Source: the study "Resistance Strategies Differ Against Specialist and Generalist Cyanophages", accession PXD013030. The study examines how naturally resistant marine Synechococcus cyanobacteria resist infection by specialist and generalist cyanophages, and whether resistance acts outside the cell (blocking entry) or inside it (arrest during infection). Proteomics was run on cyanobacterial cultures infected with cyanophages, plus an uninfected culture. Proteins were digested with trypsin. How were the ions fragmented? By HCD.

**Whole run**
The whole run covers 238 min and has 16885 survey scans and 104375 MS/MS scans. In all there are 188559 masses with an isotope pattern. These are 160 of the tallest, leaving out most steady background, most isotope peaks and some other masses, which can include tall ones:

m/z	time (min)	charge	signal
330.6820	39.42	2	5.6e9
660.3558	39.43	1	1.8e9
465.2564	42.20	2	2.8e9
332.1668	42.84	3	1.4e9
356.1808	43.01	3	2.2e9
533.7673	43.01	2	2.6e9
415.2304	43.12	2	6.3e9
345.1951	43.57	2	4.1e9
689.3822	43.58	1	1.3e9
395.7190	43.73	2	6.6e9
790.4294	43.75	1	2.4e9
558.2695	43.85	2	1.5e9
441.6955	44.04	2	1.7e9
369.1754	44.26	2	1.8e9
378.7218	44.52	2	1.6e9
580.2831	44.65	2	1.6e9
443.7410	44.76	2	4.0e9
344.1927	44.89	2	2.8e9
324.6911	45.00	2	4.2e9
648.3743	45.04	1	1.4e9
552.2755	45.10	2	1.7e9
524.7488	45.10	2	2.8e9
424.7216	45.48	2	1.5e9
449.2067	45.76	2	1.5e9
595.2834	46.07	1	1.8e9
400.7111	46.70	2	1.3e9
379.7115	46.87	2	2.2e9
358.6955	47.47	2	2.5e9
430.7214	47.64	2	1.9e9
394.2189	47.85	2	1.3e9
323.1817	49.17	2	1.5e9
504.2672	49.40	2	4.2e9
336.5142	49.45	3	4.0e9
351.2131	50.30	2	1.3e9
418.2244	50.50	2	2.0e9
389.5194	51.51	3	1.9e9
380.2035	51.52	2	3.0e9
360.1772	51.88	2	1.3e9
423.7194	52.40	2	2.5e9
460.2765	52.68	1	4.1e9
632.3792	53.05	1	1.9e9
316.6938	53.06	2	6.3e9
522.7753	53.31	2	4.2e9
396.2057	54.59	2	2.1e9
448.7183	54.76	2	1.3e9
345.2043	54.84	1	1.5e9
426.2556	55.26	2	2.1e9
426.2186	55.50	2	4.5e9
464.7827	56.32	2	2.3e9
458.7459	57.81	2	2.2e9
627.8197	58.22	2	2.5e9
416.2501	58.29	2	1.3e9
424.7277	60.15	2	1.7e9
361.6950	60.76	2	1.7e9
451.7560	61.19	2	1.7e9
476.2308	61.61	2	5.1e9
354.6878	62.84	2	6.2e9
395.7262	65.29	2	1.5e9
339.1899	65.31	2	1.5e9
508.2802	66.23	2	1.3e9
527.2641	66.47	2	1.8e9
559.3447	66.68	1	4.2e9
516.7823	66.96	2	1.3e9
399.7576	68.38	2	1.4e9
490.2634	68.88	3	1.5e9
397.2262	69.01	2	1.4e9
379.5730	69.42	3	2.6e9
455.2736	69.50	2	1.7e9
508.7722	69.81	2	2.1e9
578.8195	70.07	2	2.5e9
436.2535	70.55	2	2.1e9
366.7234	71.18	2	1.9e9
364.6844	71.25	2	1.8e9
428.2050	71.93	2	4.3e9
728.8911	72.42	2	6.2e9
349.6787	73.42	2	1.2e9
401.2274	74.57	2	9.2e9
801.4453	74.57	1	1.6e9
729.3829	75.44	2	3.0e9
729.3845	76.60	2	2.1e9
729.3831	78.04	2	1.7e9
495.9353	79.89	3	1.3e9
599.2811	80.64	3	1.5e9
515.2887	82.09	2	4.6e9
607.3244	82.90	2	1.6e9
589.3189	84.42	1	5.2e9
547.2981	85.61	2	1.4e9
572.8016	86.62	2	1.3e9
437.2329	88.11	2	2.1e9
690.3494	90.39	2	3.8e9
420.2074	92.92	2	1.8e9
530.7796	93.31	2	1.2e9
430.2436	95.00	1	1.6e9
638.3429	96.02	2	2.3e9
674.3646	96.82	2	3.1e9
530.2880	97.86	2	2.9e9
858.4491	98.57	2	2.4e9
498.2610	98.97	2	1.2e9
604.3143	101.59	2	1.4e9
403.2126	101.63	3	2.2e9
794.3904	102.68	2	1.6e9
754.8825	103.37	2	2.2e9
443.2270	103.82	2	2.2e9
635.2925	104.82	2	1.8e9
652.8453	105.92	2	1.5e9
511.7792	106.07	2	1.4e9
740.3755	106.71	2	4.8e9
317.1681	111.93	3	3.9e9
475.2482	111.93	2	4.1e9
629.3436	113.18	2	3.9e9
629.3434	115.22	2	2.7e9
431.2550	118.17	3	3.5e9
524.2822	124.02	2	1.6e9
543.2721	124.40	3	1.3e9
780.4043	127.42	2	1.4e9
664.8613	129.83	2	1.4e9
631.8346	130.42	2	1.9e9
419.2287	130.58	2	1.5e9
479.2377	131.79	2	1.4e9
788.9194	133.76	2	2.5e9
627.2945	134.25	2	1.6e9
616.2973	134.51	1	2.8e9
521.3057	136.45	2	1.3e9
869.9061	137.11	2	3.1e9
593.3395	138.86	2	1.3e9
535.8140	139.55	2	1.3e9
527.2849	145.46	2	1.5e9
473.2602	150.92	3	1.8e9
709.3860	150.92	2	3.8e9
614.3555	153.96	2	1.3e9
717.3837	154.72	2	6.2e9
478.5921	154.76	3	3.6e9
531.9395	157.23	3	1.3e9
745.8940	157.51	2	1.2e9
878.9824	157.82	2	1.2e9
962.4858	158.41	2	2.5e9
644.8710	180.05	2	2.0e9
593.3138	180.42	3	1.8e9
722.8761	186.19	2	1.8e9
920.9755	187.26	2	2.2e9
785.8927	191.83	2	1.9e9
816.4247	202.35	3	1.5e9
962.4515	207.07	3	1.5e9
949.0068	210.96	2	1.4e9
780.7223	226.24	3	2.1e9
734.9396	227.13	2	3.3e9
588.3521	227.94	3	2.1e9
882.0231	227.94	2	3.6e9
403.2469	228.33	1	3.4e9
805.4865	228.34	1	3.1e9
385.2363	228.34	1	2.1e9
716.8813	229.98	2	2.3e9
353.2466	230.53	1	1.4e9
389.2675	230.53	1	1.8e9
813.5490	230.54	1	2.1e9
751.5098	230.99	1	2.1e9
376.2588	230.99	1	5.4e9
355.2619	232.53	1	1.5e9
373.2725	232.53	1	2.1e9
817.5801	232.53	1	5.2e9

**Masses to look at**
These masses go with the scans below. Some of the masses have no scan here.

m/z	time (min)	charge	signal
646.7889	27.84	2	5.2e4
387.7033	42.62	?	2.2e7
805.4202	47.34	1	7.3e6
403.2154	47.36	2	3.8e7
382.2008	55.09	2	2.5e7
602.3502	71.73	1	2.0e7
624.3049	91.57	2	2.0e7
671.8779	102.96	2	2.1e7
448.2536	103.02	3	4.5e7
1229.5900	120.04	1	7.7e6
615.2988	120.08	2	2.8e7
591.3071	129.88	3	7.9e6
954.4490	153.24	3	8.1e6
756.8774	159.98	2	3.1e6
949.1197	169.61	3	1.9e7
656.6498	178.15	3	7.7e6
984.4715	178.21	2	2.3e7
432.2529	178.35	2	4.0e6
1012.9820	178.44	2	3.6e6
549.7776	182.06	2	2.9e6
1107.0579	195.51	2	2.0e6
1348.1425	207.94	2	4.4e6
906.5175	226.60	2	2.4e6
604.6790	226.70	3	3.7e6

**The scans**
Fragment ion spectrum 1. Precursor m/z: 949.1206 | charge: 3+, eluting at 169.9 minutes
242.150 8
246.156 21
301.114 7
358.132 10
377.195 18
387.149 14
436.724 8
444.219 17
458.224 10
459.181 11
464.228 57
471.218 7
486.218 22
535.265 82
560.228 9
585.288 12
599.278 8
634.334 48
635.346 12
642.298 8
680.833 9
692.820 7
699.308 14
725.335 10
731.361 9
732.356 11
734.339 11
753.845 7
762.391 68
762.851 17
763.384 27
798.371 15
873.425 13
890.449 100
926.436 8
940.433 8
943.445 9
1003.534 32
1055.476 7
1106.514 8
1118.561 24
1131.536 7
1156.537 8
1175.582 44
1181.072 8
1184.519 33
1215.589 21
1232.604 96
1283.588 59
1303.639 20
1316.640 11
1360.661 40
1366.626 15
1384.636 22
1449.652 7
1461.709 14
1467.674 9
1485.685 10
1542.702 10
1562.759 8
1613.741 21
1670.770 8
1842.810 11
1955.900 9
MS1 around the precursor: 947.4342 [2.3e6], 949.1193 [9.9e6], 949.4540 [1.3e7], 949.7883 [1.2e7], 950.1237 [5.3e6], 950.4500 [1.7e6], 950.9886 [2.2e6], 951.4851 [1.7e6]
Annotation: 246.156 [y2+] | 377.195 [y3+] | 464.228 [y4+] | 535.265 [y5+] | 634.334 [y6+] | 762.391 [y7+] | 890.449 [y8+] | 1003.534 [y9+] | 1118.561 [y10+] | 1175.582 [y11+] | 1232.604 [y12+] | 1303.639 [y13+] | 1360.661 [y14+] | 680.833 [y14++] | 1461.709 [y15+] | 731.361 [y15++] | 1562.759 [y16+] | 387.149 [b4+] | 486.218 [b5+] | 585.288 [b6+] | 732.356 [b7+] | 926.436 [b9+] | 1055.476 [b10+] | 1184.519 [b11+] | 1283.588 [b12+] | 642.298 [b12++] | 1384.636 [b13+] | 692.820 [b13++] | 1485.685 [b14+] | 1542.702 [b15+] | 1613.741 [b16+] | 1670.770 [b17+] | 1842.810 [b19+] | 1955.900 [b20+] | 1106.514 [b22++] | 873.425 [y8-NH3+] | 436.724 [y8-H2O++] | 1366.626 [b13-H2O+] | 1467.674 [b14-H2O+] | 734.339 [b14-H2O++] | 762.851 [b15-H2O++] | 798.371 [b16-H2O++] | 458.224 [a5+] | 943.445 [parent-NH3+++] | 242.150 [internal IQ] | 301.114 [internal AGGD]
Best hit: AAEDVVFGHEEVTTGAGGDIQQVASMAR 99%

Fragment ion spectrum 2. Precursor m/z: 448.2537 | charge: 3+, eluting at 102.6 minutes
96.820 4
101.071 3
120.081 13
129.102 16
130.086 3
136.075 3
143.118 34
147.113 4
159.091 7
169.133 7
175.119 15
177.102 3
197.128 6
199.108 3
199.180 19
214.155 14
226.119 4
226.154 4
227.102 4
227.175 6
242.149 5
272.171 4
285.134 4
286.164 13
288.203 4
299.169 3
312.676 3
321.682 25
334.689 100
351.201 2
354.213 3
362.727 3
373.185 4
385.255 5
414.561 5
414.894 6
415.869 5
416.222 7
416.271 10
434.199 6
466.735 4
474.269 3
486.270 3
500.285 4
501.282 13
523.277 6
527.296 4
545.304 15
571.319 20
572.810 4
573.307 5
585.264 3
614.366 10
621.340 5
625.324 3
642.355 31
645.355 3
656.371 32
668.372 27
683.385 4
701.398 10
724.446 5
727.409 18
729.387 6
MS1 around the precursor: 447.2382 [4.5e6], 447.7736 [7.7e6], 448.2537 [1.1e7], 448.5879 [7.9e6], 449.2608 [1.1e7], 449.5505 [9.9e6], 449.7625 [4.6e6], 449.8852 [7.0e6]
Annotation: 175.119 [y1+] | 288.203 [y2+] | 545.304 [y4+] | 642.355 [y5+] | 321.682 [y5++] | 729.387 [y6+] | 226.154 [b2+] | 354.213 [b3+] | 501.282 [b4+] | 614.366 [b5+] | 701.398 [b6+] | 351.201 [b6++] | 527.296 [y4-H2O+] | 625.324 [y5-NH3+] | 312.676 [y5-H2O++] | 486.270 [y8-H2O++] | 299.169 [b5-NH3++] | 683.385 [b6-H2O+] | 373.185 [internal PQF] | 101.071 [imm(Q)] | 120.081 [imm(F)]
Best hit: KPQFLSPEQIR 99%

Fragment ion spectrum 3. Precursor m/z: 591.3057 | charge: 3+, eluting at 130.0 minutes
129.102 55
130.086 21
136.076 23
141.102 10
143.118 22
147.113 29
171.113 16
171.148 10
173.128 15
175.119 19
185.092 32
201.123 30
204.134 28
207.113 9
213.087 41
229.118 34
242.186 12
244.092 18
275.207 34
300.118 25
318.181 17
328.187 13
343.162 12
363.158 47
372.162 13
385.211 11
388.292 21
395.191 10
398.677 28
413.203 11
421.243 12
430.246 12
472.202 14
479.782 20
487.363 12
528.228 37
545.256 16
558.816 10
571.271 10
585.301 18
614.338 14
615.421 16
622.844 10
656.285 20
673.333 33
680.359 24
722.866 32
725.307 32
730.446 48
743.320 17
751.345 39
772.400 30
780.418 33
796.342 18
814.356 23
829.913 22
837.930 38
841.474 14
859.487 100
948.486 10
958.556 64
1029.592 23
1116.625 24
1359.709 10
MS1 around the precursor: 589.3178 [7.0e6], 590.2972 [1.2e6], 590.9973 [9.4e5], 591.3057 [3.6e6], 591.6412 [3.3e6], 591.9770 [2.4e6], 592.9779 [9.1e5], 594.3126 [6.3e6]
Annotation: 147.113 [y1+] | 275.207 [y2+] | 388.292 [y3+] | 487.363 [y4+] | 615.421 [y5+] | 730.446 [y6+] | 859.487 [y7+] | 430.246 [y7++] | 958.556 [y8+] | 479.782 [y8++] | 1029.592 [y9+] | 1116.625 [y10+] | 558.816 [y10++] | 622.844 [y11++] | 1359.709 [y12+] | 680.359 [y12++] | 780.418 [y14++] | 837.930 [y15++] | 213.087 [b2+] | 300.118 [b3+] | 413.203 [b4+] | 528.228 [b5+] | 656.285 [b6+] | 743.320 [b7+] | 814.356 [b8+] | 129.102 [y1-H2O+] | 130.086 [y1-NH3+] | 841.474 [y7-H2O+] | 421.243 [y7-H2O++] | 614.338 [y11-NH3++] | 395.191 [b4-H2O+] | 725.307 [b7-H2O+] | 796.342 [b8-H2O+] | 185.092 [a2+] | 585.301 [parent-H2O+++] | 143.118 [internal AV-CO] | 171.113 [internal AV] | 173.128 [internal SI-CO] | 201.123 [internal SI] | 229.118 [internal ID] | 242.186 [internal IK] | 244.092 [internal DQ] | 343.162 [internal DQV] | 472.202 [internal VEDQ]
Best hit: PDSIDQSAVEDQVIKK 99%

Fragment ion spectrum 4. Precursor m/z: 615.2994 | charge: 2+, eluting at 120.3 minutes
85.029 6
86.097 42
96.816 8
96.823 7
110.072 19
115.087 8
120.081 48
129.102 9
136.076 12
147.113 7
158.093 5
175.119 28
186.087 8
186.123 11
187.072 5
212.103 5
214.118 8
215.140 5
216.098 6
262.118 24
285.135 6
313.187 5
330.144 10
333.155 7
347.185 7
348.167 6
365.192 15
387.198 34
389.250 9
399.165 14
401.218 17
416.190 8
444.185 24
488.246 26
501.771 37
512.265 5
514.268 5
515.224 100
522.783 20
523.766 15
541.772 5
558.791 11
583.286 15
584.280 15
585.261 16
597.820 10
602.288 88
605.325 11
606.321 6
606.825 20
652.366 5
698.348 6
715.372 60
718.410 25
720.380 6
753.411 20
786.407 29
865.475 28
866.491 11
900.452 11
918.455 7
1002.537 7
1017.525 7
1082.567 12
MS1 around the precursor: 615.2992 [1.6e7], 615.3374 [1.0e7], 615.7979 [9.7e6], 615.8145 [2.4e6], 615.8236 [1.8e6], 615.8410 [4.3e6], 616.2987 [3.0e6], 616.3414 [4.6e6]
Annotation: 175.119 [y1+] | 387.198 [y3+] | 488.246 [y4+] | 602.288 [y5+] | 715.372 [y6+] | 786.407 [y7+] | 900.452 [y8+] | 330.144 [b3+] | 444.185 [b4+] | 515.224 [b5+] | 158.093 [y1-NH3+] | 584.280 [y5-H2O+] | 585.261 [y5-NH3+] | 698.348 [y6-NH3+] | 416.190 [a4+] | 186.087 [internal NA] | 216.098 [internal NT] | 262.118 [internal FN] | 333.155 [internal AFN] | 86.097 [imm(L/I)] | 120.081 [imm(F)]
Best hit: (-17.03)-QAFNAINTPDR 99%
Looks chimeric with: LNHFLTDITR (2+, m/z 615.34): 365.192 [b3+] | 389.250 [y3+] | 605.325 [y5+] | 718.410 [y6+] | 865.475 [y7+] | 1002.537 [y8+]

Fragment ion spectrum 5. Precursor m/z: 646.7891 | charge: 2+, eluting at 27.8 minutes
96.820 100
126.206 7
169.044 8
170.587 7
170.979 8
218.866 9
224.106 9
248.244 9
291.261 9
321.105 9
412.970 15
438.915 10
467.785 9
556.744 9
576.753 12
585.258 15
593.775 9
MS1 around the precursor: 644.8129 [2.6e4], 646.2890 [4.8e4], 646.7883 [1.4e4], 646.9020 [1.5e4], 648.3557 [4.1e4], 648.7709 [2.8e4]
Annotation: none made
Best hit: not identified

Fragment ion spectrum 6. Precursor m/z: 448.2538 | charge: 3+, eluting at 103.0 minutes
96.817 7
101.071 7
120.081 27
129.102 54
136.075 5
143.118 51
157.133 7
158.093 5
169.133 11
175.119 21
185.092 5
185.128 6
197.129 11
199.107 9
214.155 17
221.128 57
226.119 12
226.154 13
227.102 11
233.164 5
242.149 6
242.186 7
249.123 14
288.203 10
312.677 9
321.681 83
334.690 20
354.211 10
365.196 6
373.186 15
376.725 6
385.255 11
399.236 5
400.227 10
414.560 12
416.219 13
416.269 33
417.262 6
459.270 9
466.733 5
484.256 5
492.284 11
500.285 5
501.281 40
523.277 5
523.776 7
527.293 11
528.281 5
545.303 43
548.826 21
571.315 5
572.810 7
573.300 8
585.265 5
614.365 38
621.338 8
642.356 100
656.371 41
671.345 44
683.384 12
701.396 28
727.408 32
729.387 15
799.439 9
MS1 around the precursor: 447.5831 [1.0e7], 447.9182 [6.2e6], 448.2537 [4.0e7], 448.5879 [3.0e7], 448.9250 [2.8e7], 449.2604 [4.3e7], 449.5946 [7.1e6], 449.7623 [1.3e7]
The same precursor as scan 2 and at about the same time. Recurring here: that scan's b5+, b6+, y1+, y2+, y4+, y5+, y5++ and y6+.
Annotation: 175.119 [y1+] | 288.203 [y2+] | 545.303 [y4+] | 642.356 [y5+] | 321.681 [y5++] | 729.387 [y6+] | 365.196 [y6++] | 226.154 [b2+] | 354.211 [b3+] | 501.281 [b4+] | 614.365 [b5+] | 701.396 [b6+] | 528.281 [b9++] | 158.093 [y1-NH3+] | 399.236 [y3-NH3+] | 527.293 [y4-H2O+] | 312.677 [y5-H2O++] | 484.256 [b4-NH3+] | 683.384 [b6-H2O+] | 185.092 [internal SP] | 199.107 [internal PE-CO] | 214.155 [internal QI-CO] | 226.119 [internal PQ] | 227.102 [internal PE] | 242.149 [internal QI] | 373.186 [internal PQF] | 573.300 [internal PQFLS] | 101.071 [imm(Q)] | 120.081 [imm(F)]
Best hit: KPQFLSPEQIR 99%

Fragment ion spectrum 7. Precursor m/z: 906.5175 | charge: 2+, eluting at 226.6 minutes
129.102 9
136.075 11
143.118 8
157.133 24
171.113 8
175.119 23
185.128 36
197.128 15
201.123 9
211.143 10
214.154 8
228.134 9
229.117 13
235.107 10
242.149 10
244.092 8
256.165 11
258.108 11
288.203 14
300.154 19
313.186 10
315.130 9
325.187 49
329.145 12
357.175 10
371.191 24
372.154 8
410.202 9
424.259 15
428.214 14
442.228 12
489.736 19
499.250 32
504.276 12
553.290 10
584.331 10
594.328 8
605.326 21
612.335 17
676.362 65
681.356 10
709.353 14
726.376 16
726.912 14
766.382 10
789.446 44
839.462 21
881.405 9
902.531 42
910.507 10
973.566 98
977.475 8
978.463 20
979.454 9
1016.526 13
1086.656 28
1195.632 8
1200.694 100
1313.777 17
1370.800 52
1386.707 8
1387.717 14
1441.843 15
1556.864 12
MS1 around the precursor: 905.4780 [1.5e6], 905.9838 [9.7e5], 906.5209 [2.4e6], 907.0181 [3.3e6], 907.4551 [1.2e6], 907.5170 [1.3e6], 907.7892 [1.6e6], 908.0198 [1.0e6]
Annotation: 175.119 [y1+] | 288.203 [y2+] | 504.276 [y4+] | 605.326 [y5+] | 676.362 [y6+] | 789.446 [y7+] | 902.531 [y8+] | 973.566 [y9+] | 1086.656 [y10+] | 1200.694 [y11+] | 1313.777 [y12+] | 1370.800 [y13+] | 1441.843 [y14+] | 1556.864 [y15+] | 185.128 [b2+] | 256.165 [b3+] | 371.191 [b4+] | 442.228 [b5+] | 499.250 [b6+] | 612.335 [b7+] | 726.376 [b8+] | 839.462 [b9+] | 910.507 [b10+] | 594.328 [b7-H2O+] | 709.353 [b8-NH3+] | 157.133 [a2+] | 143.118 [internal GI-CO] | 171.113 [internal GI] | 228.134 [internal IN] | 242.149 [internal AGI] | 244.092 [internal DAG] | 258.108 [internal ADA] | 300.154 [internal LAD] | 315.130 [internal ADAG] | 357.175 [internal DAGI]
Best hit: ALADAGINIALIATSEIR 99%

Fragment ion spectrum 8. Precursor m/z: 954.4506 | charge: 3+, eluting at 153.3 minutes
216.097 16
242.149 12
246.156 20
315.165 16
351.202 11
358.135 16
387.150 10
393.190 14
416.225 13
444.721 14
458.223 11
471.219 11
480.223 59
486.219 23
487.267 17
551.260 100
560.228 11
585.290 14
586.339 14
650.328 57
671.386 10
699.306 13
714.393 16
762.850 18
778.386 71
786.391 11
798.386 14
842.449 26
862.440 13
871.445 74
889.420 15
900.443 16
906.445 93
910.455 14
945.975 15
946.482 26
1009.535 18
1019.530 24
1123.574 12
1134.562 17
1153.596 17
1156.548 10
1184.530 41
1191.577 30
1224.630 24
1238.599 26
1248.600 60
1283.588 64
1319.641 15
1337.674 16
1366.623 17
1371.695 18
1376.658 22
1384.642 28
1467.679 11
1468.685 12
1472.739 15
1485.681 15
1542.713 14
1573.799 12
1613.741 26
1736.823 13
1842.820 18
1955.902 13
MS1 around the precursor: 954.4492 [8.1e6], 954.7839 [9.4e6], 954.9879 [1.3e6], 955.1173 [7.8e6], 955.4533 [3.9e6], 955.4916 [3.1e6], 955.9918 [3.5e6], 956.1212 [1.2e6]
Relative to scan 1, this peptide measures about 15.99 Da heavier. Shared peaks include that scan's b12+, b13+, b14+, b15+, b16+, b19+, b20+ and y2+. Shifted by that mass: that scan's y3+ to 393.190, y4+ to 480.223, y5+ to 551.260, y6+ to 650.328, y7+ to 778.386.
Annotation: 246.156 [y2+] | 393.190 [y3+] | 480.223 [y4+] | 551.260 [y5+] | 650.328 [y6+] | 778.386 [y7+] | 906.445 [y8+] | 1019.530 [y9+] | 1134.562 [y10+] | 1191.577 [y11+] | 1248.600 [y12+] | 1319.641 [y13+] | 1376.658 [y14+] | 387.150 [b4+] | 486.219 [b5+] | 585.290 [b6+] | 1184.530 [b11+] | 1283.588 [b12+] | 1384.642 [b13+] | 1485.681 [b14+] | 1542.713 [b15+] | 1613.741 [b16+] | 1842.820 [b19+] | 1955.902 [b20+] | 416.225 [y4-CH4SO+] | 714.393 [y7-CH4SO+] | 842.449 [y8-CH4SO+] | 889.420 [y8-NH3+] | 444.721 [y8-H2O++] | 1366.623 [b13-H2O+] | 1467.679 [b14-H2O+] | 762.850 [b15-H2O++] | 458.223 [a5+] | 242.149 [internal IQ] | 1468.685 [b14-H2O+ iso1]
Best hit: AAEDVVFGHEEVTTGAGGDIQQVASM(+15.99)AR 99%

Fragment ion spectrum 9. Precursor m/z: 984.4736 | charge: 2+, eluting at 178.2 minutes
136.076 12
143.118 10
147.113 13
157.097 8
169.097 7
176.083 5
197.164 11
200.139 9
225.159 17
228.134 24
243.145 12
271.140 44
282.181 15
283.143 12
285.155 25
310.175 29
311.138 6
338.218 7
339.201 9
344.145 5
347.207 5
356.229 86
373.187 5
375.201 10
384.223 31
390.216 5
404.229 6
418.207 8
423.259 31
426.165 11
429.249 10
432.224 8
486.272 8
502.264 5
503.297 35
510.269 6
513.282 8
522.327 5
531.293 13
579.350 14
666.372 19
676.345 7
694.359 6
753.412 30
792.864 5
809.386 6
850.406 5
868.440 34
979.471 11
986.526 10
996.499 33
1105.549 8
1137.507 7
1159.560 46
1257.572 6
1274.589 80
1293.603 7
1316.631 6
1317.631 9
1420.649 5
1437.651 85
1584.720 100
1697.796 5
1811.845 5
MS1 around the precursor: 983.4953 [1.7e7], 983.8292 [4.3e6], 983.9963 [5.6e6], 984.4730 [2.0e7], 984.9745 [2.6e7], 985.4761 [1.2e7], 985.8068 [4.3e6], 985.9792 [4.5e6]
Annotation: 147.113 [y1+] | 310.175 [y2+] | 423.259 [y3+] | 522.327 [y4+] | 579.350 [y5+] | 753.412 [y7+] | 868.440 [y8+] | 996.499 [y9+] | 1159.560 [y10+] | 1274.589 [y11+] | 1437.651 [y12+] | 1584.720 [y13+] | 792.864 [y13++] | 1697.796 [y14+] | 1811.845 [y16+] | 157.097 [b2+] | 271.140 [b4+] | 384.223 [b5+] | 531.293 [b6+] | 694.359 [b7+] | 809.386 [b8+] | 979.471 [y9-NH3+] | 1257.572 [y11-NH3+] | 513.282 [b6-H2O+] | 676.345 [b7-H2O+] | 243.145 [a4+] | 356.229 [a5+] | 503.297 [a6+] | 228.134 [internal GGI] | 283.143 [internal FY-CO] | 311.138 [internal FY] | 375.201 [internal GGIF] | 426.165 [internal FYD] | 136.076 [imm(Y)]
Best hit: GVGGIFYDYQDSSGVLYK 99%

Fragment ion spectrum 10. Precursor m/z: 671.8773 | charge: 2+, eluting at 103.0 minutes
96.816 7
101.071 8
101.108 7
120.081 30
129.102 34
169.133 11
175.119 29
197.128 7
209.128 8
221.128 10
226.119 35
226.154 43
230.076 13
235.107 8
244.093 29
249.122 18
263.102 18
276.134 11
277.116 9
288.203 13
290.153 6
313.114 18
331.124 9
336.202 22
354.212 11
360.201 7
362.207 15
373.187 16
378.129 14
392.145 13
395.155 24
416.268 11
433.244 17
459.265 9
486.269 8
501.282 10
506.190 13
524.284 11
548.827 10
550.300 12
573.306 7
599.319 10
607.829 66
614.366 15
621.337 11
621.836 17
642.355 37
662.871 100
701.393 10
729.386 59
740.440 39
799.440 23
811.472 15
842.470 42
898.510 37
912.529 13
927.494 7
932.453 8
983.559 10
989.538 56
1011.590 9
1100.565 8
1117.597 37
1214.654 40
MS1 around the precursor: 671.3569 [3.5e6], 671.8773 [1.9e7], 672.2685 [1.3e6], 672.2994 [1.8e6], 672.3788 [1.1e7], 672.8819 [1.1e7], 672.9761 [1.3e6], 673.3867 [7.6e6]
Same neutral mass as scan 6, at another charge and at about the same time. The peaks in common include scan 6's b3+, b4+, b5+, b6+, y1+, y2+, y5+ and y6+.
Annotation: 175.119 [y1+] | 288.203 [y2+] | 642.355 [y5+] | 729.386 [y6+] | 842.470 [y7+] | 989.538 [y8+] | 1117.597 [y9+] | 1214.654 [y10+] | 607.829 [y10++] | 226.154 [b2+] | 354.212 [b3+] | 501.282 [b4+] | 614.366 [b5+] | 701.393 [b6+] | 927.494 [b8+] | 486.269 [y8-H2O++] | 1100.565 [y9-NH3+] | 550.300 [y9-H2O++] | 599.319 [y10-NH3++] | 209.128 [b2-NH3+] | 336.202 [b3-H2O+] | 101.108 [a1+] | 662.871 [parent-H2O++] | 226.119 [internal PQ] | 276.134 [internal QF] | 373.187 [internal PQF] | 573.306 [internal PQFLS] | 101.071 [imm(Q)] | 120.081 [imm(F)]
Best hit: KPQFLSPEQIR 99%
Looks chimeric with: NDTLSAPVQQLR (2+, m/z 671.36): 230.076 [b2+] | 331.124 [b3+] | 740.440 [y6+] | 811.472 [y7+] | 898.510 [y8+] | 1011.590 [y9+]

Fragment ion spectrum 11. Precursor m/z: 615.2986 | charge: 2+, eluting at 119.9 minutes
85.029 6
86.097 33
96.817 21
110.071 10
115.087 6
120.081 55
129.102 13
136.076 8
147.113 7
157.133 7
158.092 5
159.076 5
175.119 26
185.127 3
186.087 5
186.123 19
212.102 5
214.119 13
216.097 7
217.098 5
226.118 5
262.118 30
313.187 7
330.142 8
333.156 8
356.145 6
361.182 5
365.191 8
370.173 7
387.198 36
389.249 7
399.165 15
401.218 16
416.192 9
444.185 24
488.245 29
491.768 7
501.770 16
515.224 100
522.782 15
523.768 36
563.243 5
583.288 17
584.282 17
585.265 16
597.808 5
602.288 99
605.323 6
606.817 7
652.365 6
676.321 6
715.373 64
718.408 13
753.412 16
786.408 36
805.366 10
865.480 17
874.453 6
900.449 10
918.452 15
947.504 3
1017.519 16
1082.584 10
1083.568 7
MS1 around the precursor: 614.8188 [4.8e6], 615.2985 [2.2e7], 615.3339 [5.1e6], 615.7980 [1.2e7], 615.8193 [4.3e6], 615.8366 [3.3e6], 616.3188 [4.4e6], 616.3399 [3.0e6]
Same precursor as scan 4 and at about the same time. The peaks in common include that scan's b5+, y1+, y3+, y4+, y5+, y6+, y7+ and y8+.
Annotation: 175.119 [y1+] | 387.198 [y3+] | 488.245 [y4+] | 602.288 [y5+] | 715.373 [y6+] | 786.408 [y7+] | 900.449 [y8+] | 330.142 [b3+] | 444.185 [b4+] | 515.224 [b5+] | 158.092 [y1-NH3+] | 370.173 [y3-NH3+] | 584.282 [y5-H2O+] | 585.265 [y5-NH3+] | 416.192 [a4+] | 157.133 [internal AI-CO] | 185.127 [internal AI] | 186.087 [internal NA] | 216.097 [internal NT] | 262.118 [internal FN] | 333.156 [internal AFN] | 86.097 [imm(L/I)] | 120.081 [imm(F)]
Best hit: (-17.03)-QAFNAINTPDR 99%
Looks chimeric with: LNHFLTDITR (2+, m/z 615.34): 365.191 [b3+] | 389.249 [y3+] | 605.323 [y5+] | 718.408 [y6+] | 865.480 [y7+]

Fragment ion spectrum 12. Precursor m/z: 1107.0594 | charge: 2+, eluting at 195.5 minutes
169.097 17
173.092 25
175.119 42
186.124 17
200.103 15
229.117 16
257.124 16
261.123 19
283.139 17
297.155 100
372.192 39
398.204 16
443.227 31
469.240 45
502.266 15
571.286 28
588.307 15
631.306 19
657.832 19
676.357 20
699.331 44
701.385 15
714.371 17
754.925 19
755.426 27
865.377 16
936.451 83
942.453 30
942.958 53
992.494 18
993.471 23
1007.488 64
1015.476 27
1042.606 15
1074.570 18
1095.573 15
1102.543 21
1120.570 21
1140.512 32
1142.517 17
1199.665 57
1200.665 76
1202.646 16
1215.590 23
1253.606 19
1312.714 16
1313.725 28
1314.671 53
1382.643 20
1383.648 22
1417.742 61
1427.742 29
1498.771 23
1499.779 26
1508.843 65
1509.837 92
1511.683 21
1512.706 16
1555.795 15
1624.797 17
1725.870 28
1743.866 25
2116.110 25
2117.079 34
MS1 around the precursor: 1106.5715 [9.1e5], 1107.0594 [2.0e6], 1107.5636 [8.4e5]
Annotation: 173.092 [y2+] | 372.192 [y4+] | 469.240 [y5+] | 1015.476 [b10+] | 1215.590 [b12+] | 1314.671 [b13+] | 657.832 [b13++] | 1427.742 [b14+] | 714.371 [b14++] | 1498.771 [b15+] | 1555.795 [b16+] | 1743.866 [b18+] | 283.139 [y3-H2O+] | 1624.797 [b17-H2O+] | 1725.870 [b18-H2O+] | 297.155 [internal PAQ] | 398.204 [internal TPAQ] | 1499.779 [b15+ iso1]
Best hit: NAFGFGGHNISLVLAGSTPAQPG at M+1 90%

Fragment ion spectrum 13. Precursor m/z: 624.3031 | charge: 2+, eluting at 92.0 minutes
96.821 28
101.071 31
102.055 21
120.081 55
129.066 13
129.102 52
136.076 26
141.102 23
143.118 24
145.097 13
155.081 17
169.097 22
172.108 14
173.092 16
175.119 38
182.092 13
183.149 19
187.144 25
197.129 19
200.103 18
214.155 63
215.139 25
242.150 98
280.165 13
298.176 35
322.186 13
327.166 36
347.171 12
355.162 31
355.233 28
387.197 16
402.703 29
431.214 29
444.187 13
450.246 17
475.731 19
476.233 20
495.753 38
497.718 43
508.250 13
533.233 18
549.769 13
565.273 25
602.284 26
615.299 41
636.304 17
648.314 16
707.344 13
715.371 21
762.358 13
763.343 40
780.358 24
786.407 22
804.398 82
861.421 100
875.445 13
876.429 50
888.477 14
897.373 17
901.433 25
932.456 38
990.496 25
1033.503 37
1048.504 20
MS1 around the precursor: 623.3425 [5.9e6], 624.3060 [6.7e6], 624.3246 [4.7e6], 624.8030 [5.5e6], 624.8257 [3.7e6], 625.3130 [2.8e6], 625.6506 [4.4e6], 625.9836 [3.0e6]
Against scan 4, the neutral mass is about 18.01 Da heavier. Shared peaks include that scan's y1+, y3+, y5+, y6+ and y7+. Shifted by that mass: that scan's b5+ to 533.233.
Annotation: 175.119 [y1+] | 387.197 [y3+] | 602.284 [y5+] | 715.371 [y6+] | 786.407 [y7+] | 901.433 [y8+] | 1048.504 [y9+] | 200.103 [b2+] | 347.171 [b3+] | 533.233 [b5+] | 182.092 [b2-H2O+] | 444.187 [b4-H2O+] | 101.071 [a1+] | 172.108 [a2+] | 615.299 [parent-H2O++] | 120.081 [imm(F)]
Best hit: QAFN(+0.98)AINTPDR 99%

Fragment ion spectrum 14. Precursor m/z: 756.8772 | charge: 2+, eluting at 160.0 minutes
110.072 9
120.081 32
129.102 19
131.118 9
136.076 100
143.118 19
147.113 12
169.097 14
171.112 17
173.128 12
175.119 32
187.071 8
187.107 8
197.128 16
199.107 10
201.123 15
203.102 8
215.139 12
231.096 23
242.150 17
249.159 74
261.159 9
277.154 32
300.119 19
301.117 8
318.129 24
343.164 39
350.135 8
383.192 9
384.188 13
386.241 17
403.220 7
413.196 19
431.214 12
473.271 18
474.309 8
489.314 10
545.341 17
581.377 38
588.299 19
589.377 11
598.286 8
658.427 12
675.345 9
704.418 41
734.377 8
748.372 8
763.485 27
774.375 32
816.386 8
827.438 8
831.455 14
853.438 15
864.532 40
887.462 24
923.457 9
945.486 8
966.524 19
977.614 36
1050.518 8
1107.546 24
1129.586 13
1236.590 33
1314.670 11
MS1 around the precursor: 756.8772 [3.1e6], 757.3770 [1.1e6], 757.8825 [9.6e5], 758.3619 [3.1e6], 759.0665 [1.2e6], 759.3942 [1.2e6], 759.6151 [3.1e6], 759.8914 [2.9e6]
Annotation: 147.113 [y1+] | 386.241 [y4+] | 473.271 [y5+] | 588.299 [y6+] | 774.375 [y7+] | 887.462 [y8+] | 1050.518 [y9+] | 1107.546 [y10+] | 1236.590 [y11+] | 675.345 [y12++] | 277.154 [b2+] | 129.102 [y1-H2O+] | 201.123 [y2-NH3+] | 249.159 [a2+] | 300.119 [internal DSP] | 350.135 [internal EGY] | 136.076 [imm(Y)]
Best hit: YLEGYLWDSPAAK 90%

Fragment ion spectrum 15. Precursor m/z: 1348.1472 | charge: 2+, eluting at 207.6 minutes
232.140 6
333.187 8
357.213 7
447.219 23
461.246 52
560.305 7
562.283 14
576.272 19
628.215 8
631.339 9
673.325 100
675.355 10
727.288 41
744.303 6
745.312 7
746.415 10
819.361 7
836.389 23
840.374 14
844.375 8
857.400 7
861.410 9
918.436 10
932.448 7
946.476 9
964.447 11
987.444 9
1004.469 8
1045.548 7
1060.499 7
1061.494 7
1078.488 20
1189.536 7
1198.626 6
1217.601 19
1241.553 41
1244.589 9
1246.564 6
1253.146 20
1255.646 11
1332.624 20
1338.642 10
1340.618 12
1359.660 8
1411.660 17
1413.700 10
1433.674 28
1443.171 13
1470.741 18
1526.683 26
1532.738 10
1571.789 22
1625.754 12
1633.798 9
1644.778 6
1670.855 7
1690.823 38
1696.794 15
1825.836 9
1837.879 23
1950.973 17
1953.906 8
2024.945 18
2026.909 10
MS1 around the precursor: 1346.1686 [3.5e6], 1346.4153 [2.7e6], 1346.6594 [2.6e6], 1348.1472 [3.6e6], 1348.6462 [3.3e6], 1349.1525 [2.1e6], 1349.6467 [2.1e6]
Annotation: 562.283 [y5+] | 675.355 [y6+] | 746.415 [y7+] | 946.476 [y9+] | 1045.548 [y10+] | 1217.601 [y12+] | 1332.624 [y13+] | 1433.674 [y14+] | 1532.738 [y15+] | 1633.798 [y16+] | 1690.823 [y17+] | 1837.879 [y18+] | 1950.973 [y19+] | 744.303 [b7+] | 857.400 [b8+] | 1004.469 [b9+] | 1061.494 [b10+] | 628.215 [b6-NH3+] | 727.288 [b7-NH3+] | 840.374 [b8-NH3+] | 987.444 [b9-NH3+] | 1244.589 [b12-NH3+] | 1338.642 [parent-H2O++] | 745.312 [b7+ iso1]
Best hit: QTGEDNVLFGTVTN(+0.98)GDVAEAIQDATK at M+1 90%

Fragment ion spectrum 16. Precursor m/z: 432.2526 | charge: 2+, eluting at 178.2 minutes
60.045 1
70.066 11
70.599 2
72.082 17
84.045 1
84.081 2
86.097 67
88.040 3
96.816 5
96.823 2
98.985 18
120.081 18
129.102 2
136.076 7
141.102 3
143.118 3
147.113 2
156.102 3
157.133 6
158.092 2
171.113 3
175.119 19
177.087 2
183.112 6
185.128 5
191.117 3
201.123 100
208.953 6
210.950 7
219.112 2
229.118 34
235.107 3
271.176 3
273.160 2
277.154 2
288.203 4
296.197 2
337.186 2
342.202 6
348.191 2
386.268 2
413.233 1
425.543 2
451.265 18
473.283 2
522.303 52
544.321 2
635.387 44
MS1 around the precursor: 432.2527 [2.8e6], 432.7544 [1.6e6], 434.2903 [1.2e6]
Annotation: 175.119 [y1+] | 288.203 [y2+] | 451.265 [y3+] | 522.303 [y4+] | 635.387 [y5+] | 229.118 [b2+] | 342.202 [b3+] | 158.092 [y1-NH3+] | 271.176 [y2-NH3+] | 88.040 [a1+] | 201.123 [a2+] | 157.133 [internal LA-CO] | 185.128 [internal LA] | 235.107 [internal AY] | 277.154 [internal YL] | 348.191 [internal LAY] | 86.097 [imm(L/I)] | 136.076 [imm(Y)]
Best hit: DLLAYLR 99%

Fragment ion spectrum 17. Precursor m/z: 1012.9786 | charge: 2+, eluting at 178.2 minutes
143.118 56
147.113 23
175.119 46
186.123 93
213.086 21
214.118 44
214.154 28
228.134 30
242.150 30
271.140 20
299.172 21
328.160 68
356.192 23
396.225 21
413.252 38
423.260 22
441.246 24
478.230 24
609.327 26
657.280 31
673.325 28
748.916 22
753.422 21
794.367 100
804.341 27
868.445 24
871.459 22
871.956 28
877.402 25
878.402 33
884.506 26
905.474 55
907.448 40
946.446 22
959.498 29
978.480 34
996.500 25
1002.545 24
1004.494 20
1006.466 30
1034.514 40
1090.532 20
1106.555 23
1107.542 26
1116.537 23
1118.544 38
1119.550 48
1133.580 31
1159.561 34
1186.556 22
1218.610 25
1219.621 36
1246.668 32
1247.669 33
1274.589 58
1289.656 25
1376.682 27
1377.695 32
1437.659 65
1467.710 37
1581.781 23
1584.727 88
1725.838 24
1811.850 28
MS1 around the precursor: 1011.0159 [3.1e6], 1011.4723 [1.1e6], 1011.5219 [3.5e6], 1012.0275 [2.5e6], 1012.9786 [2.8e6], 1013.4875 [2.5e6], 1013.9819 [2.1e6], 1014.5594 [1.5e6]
Compared with scan 9, this peptide measures about 57.01 Da heavier. Shared peaks include scan 9's y3+, y8+, y9+, y10+, y11+, y12+, y13+ and y16+.
Annotation: 147.113 [y1+] | 423.260 [y3+] | 868.445 [y8+] | 996.500 [y9+] | 1159.561 [y10+] | 1274.589 [y11+] | 1437.659 [y12+] | 1584.727 [y13+] | 1811.850 [y16+] | 214.118 [b2+] | 271.140 [b3+] | 328.160 [b4+] | 441.246 [b5+] | 186.123 [a2+] | 413.252 [a5+] | 228.134 [internal GGI]
Best hit: (+57.02)-GVGGIFYDYQDSSGVLYK 75%

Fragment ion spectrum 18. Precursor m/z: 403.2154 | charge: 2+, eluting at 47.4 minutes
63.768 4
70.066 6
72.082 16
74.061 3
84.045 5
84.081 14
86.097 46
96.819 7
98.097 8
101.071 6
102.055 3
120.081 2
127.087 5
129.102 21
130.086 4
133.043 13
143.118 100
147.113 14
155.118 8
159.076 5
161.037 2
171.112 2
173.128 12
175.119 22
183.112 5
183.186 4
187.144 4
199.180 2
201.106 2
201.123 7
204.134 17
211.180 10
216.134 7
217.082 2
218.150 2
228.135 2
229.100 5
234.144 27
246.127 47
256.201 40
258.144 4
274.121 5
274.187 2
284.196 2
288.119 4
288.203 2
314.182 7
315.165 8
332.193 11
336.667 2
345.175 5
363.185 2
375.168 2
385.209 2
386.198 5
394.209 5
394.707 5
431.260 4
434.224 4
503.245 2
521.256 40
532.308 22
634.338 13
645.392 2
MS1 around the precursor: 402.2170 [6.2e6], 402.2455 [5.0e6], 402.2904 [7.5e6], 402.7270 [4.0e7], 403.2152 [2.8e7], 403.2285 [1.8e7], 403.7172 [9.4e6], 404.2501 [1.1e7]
Annotation: 147.113 [y1+] | 204.134 [y2+] | 332.193 [y3+] | 431.260 [y4+] | 216.134 [y4++] | 532.308 [y5+] | 645.392 [y6+] | 274.121 [b2+] | 375.168 [b3+] | 129.102 [y1-H2O+] | 130.086 [y1-NH3+] | 314.182 [y3-H2O+] | 315.165 [y3-NH3+] | 258.144 [y5-NH3++] | 133.043 [a1+] | 246.127 [a2+] | 394.209 [parent-H2O++] | 72.082 [imm(V)] | 74.061 [imm(T)] | 84.045 [imm(Q-NH3)] | 84.081 [imm(K-NH3)] | 86.097 [imm(L/I)] | 101.071 [imm(Q)] | 394.707 [parent-H2O++ iso1]
Best hit: C(+57.02)LTVQGK 99%

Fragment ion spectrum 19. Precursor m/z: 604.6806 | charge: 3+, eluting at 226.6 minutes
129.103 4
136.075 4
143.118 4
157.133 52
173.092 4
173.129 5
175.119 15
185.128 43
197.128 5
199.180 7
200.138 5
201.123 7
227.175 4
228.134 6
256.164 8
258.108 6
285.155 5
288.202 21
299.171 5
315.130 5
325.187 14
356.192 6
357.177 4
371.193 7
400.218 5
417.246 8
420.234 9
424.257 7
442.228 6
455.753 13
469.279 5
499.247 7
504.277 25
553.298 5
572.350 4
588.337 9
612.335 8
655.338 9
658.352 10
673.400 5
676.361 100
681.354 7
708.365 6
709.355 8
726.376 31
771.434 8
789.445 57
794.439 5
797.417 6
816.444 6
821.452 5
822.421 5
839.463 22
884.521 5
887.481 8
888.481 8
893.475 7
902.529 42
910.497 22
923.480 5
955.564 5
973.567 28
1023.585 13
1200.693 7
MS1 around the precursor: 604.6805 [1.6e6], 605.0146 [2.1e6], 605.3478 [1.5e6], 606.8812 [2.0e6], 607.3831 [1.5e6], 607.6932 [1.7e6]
Same neutral mass as scan 7, at another charge and at about the same time. The peaks in common include scan 7's y1+, y2+, y4+, y6+, y7+, y8+, y9+ and y11+.
Annotation: 175.119 [y1+] | 288.202 [y2+] | 417.246 [y3+] | 504.277 [y4+] | 676.361 [y6+] | 789.445 [y7+] | 902.529 [y8+] | 973.567 [y9+] | 1200.693 [y11+] | 185.128 [b2+] | 256.164 [b3+] | 371.193 [b4+] | 442.228 [b5+] | 499.247 [b6+] | 612.335 [b7+] | 726.376 [b8+] | 839.463 [b9+] | 910.497 [b10+] | 1023.585 [b11+] | 400.218 [y3-NH3+] | 658.352 [y6-H2O+] | 771.434 [y7-H2O+] | 884.521 [y8-H2O+] | 955.564 [y9-H2O+] | 708.365 [b8-H2O+] | 709.355 [b8-NH3+] | 821.452 [b9-H2O+] | 893.475 [b10-NH3+] | 157.133 [a2+] | 173.092 [internal AT] | 199.180 [internal LI-CO] | 200.138 [internal IN-CO] | 227.175 [internal LI] | 228.134 [internal IN] | 258.108 [internal ADA] | 285.155 [internal GIN] | 299.171 [internal NIA] | 315.130 [internal ADAG] | 356.192 [internal AGIN] | 357.177 [internal DAGI]
Best hit: ALADAGINIALIATSEIR 99%

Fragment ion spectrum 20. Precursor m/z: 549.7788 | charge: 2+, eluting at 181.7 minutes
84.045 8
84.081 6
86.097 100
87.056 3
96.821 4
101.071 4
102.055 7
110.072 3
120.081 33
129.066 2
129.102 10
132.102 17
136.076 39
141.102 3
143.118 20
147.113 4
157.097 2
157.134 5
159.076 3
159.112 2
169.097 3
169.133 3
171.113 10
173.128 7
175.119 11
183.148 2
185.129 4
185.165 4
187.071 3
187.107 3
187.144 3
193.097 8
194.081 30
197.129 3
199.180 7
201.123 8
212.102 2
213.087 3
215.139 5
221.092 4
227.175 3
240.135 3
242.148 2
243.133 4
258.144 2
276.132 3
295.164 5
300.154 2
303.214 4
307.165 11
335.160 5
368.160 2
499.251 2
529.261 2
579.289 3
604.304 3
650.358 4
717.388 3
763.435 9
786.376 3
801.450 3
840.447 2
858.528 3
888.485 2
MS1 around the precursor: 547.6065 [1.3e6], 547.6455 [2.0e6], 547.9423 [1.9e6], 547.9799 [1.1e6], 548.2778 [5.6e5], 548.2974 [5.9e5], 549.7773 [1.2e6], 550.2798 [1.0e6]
Annotation: none made
Best hit: no reliable match

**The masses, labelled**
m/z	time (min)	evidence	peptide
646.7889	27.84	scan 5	no label
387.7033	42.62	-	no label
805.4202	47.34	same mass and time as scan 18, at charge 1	C(+57.02)LTVQGK
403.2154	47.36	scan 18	C(+57.02)LTVQGK
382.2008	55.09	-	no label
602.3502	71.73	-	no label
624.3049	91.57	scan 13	QAFN(+0.98)AINTPDR
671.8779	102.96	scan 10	KPQFLSPEQIR
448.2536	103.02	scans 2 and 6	KPQFLSPEQIR
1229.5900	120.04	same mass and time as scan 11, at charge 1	(-17.03)-QAFNAINTPDR
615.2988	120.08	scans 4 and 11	(-17.03)-QAFNAINTPDR
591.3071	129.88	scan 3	PDSIDQSAVEDQVIKK
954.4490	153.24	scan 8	AAEDVVFGHEEVTTGAGGDIQQVASM(+15.99)AR
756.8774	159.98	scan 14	YLEGYLWDSPAAK
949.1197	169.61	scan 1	AAEDVVFGHEEVTTGAGGDIQQVASMAR
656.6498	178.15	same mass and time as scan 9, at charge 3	GVGGIFYDYQDSSGVLYK
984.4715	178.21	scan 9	GVGGIFYDYQDSSGVLYK
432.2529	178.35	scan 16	DLLAYLR
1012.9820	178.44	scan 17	(+57.02)-GVGGIFYDYQDSSGVLYK (uncertain)
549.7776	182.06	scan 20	no label
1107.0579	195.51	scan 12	NAFGFGGHNISLVLAGSTPAQPG at M+1
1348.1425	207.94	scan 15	QTGEDNVLFGTVTN(+0.98)GDVAEAIQDATK at M+1
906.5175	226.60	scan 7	ALADAGINIALIATSEIR
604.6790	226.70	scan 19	ALADAGINIALIATSEIR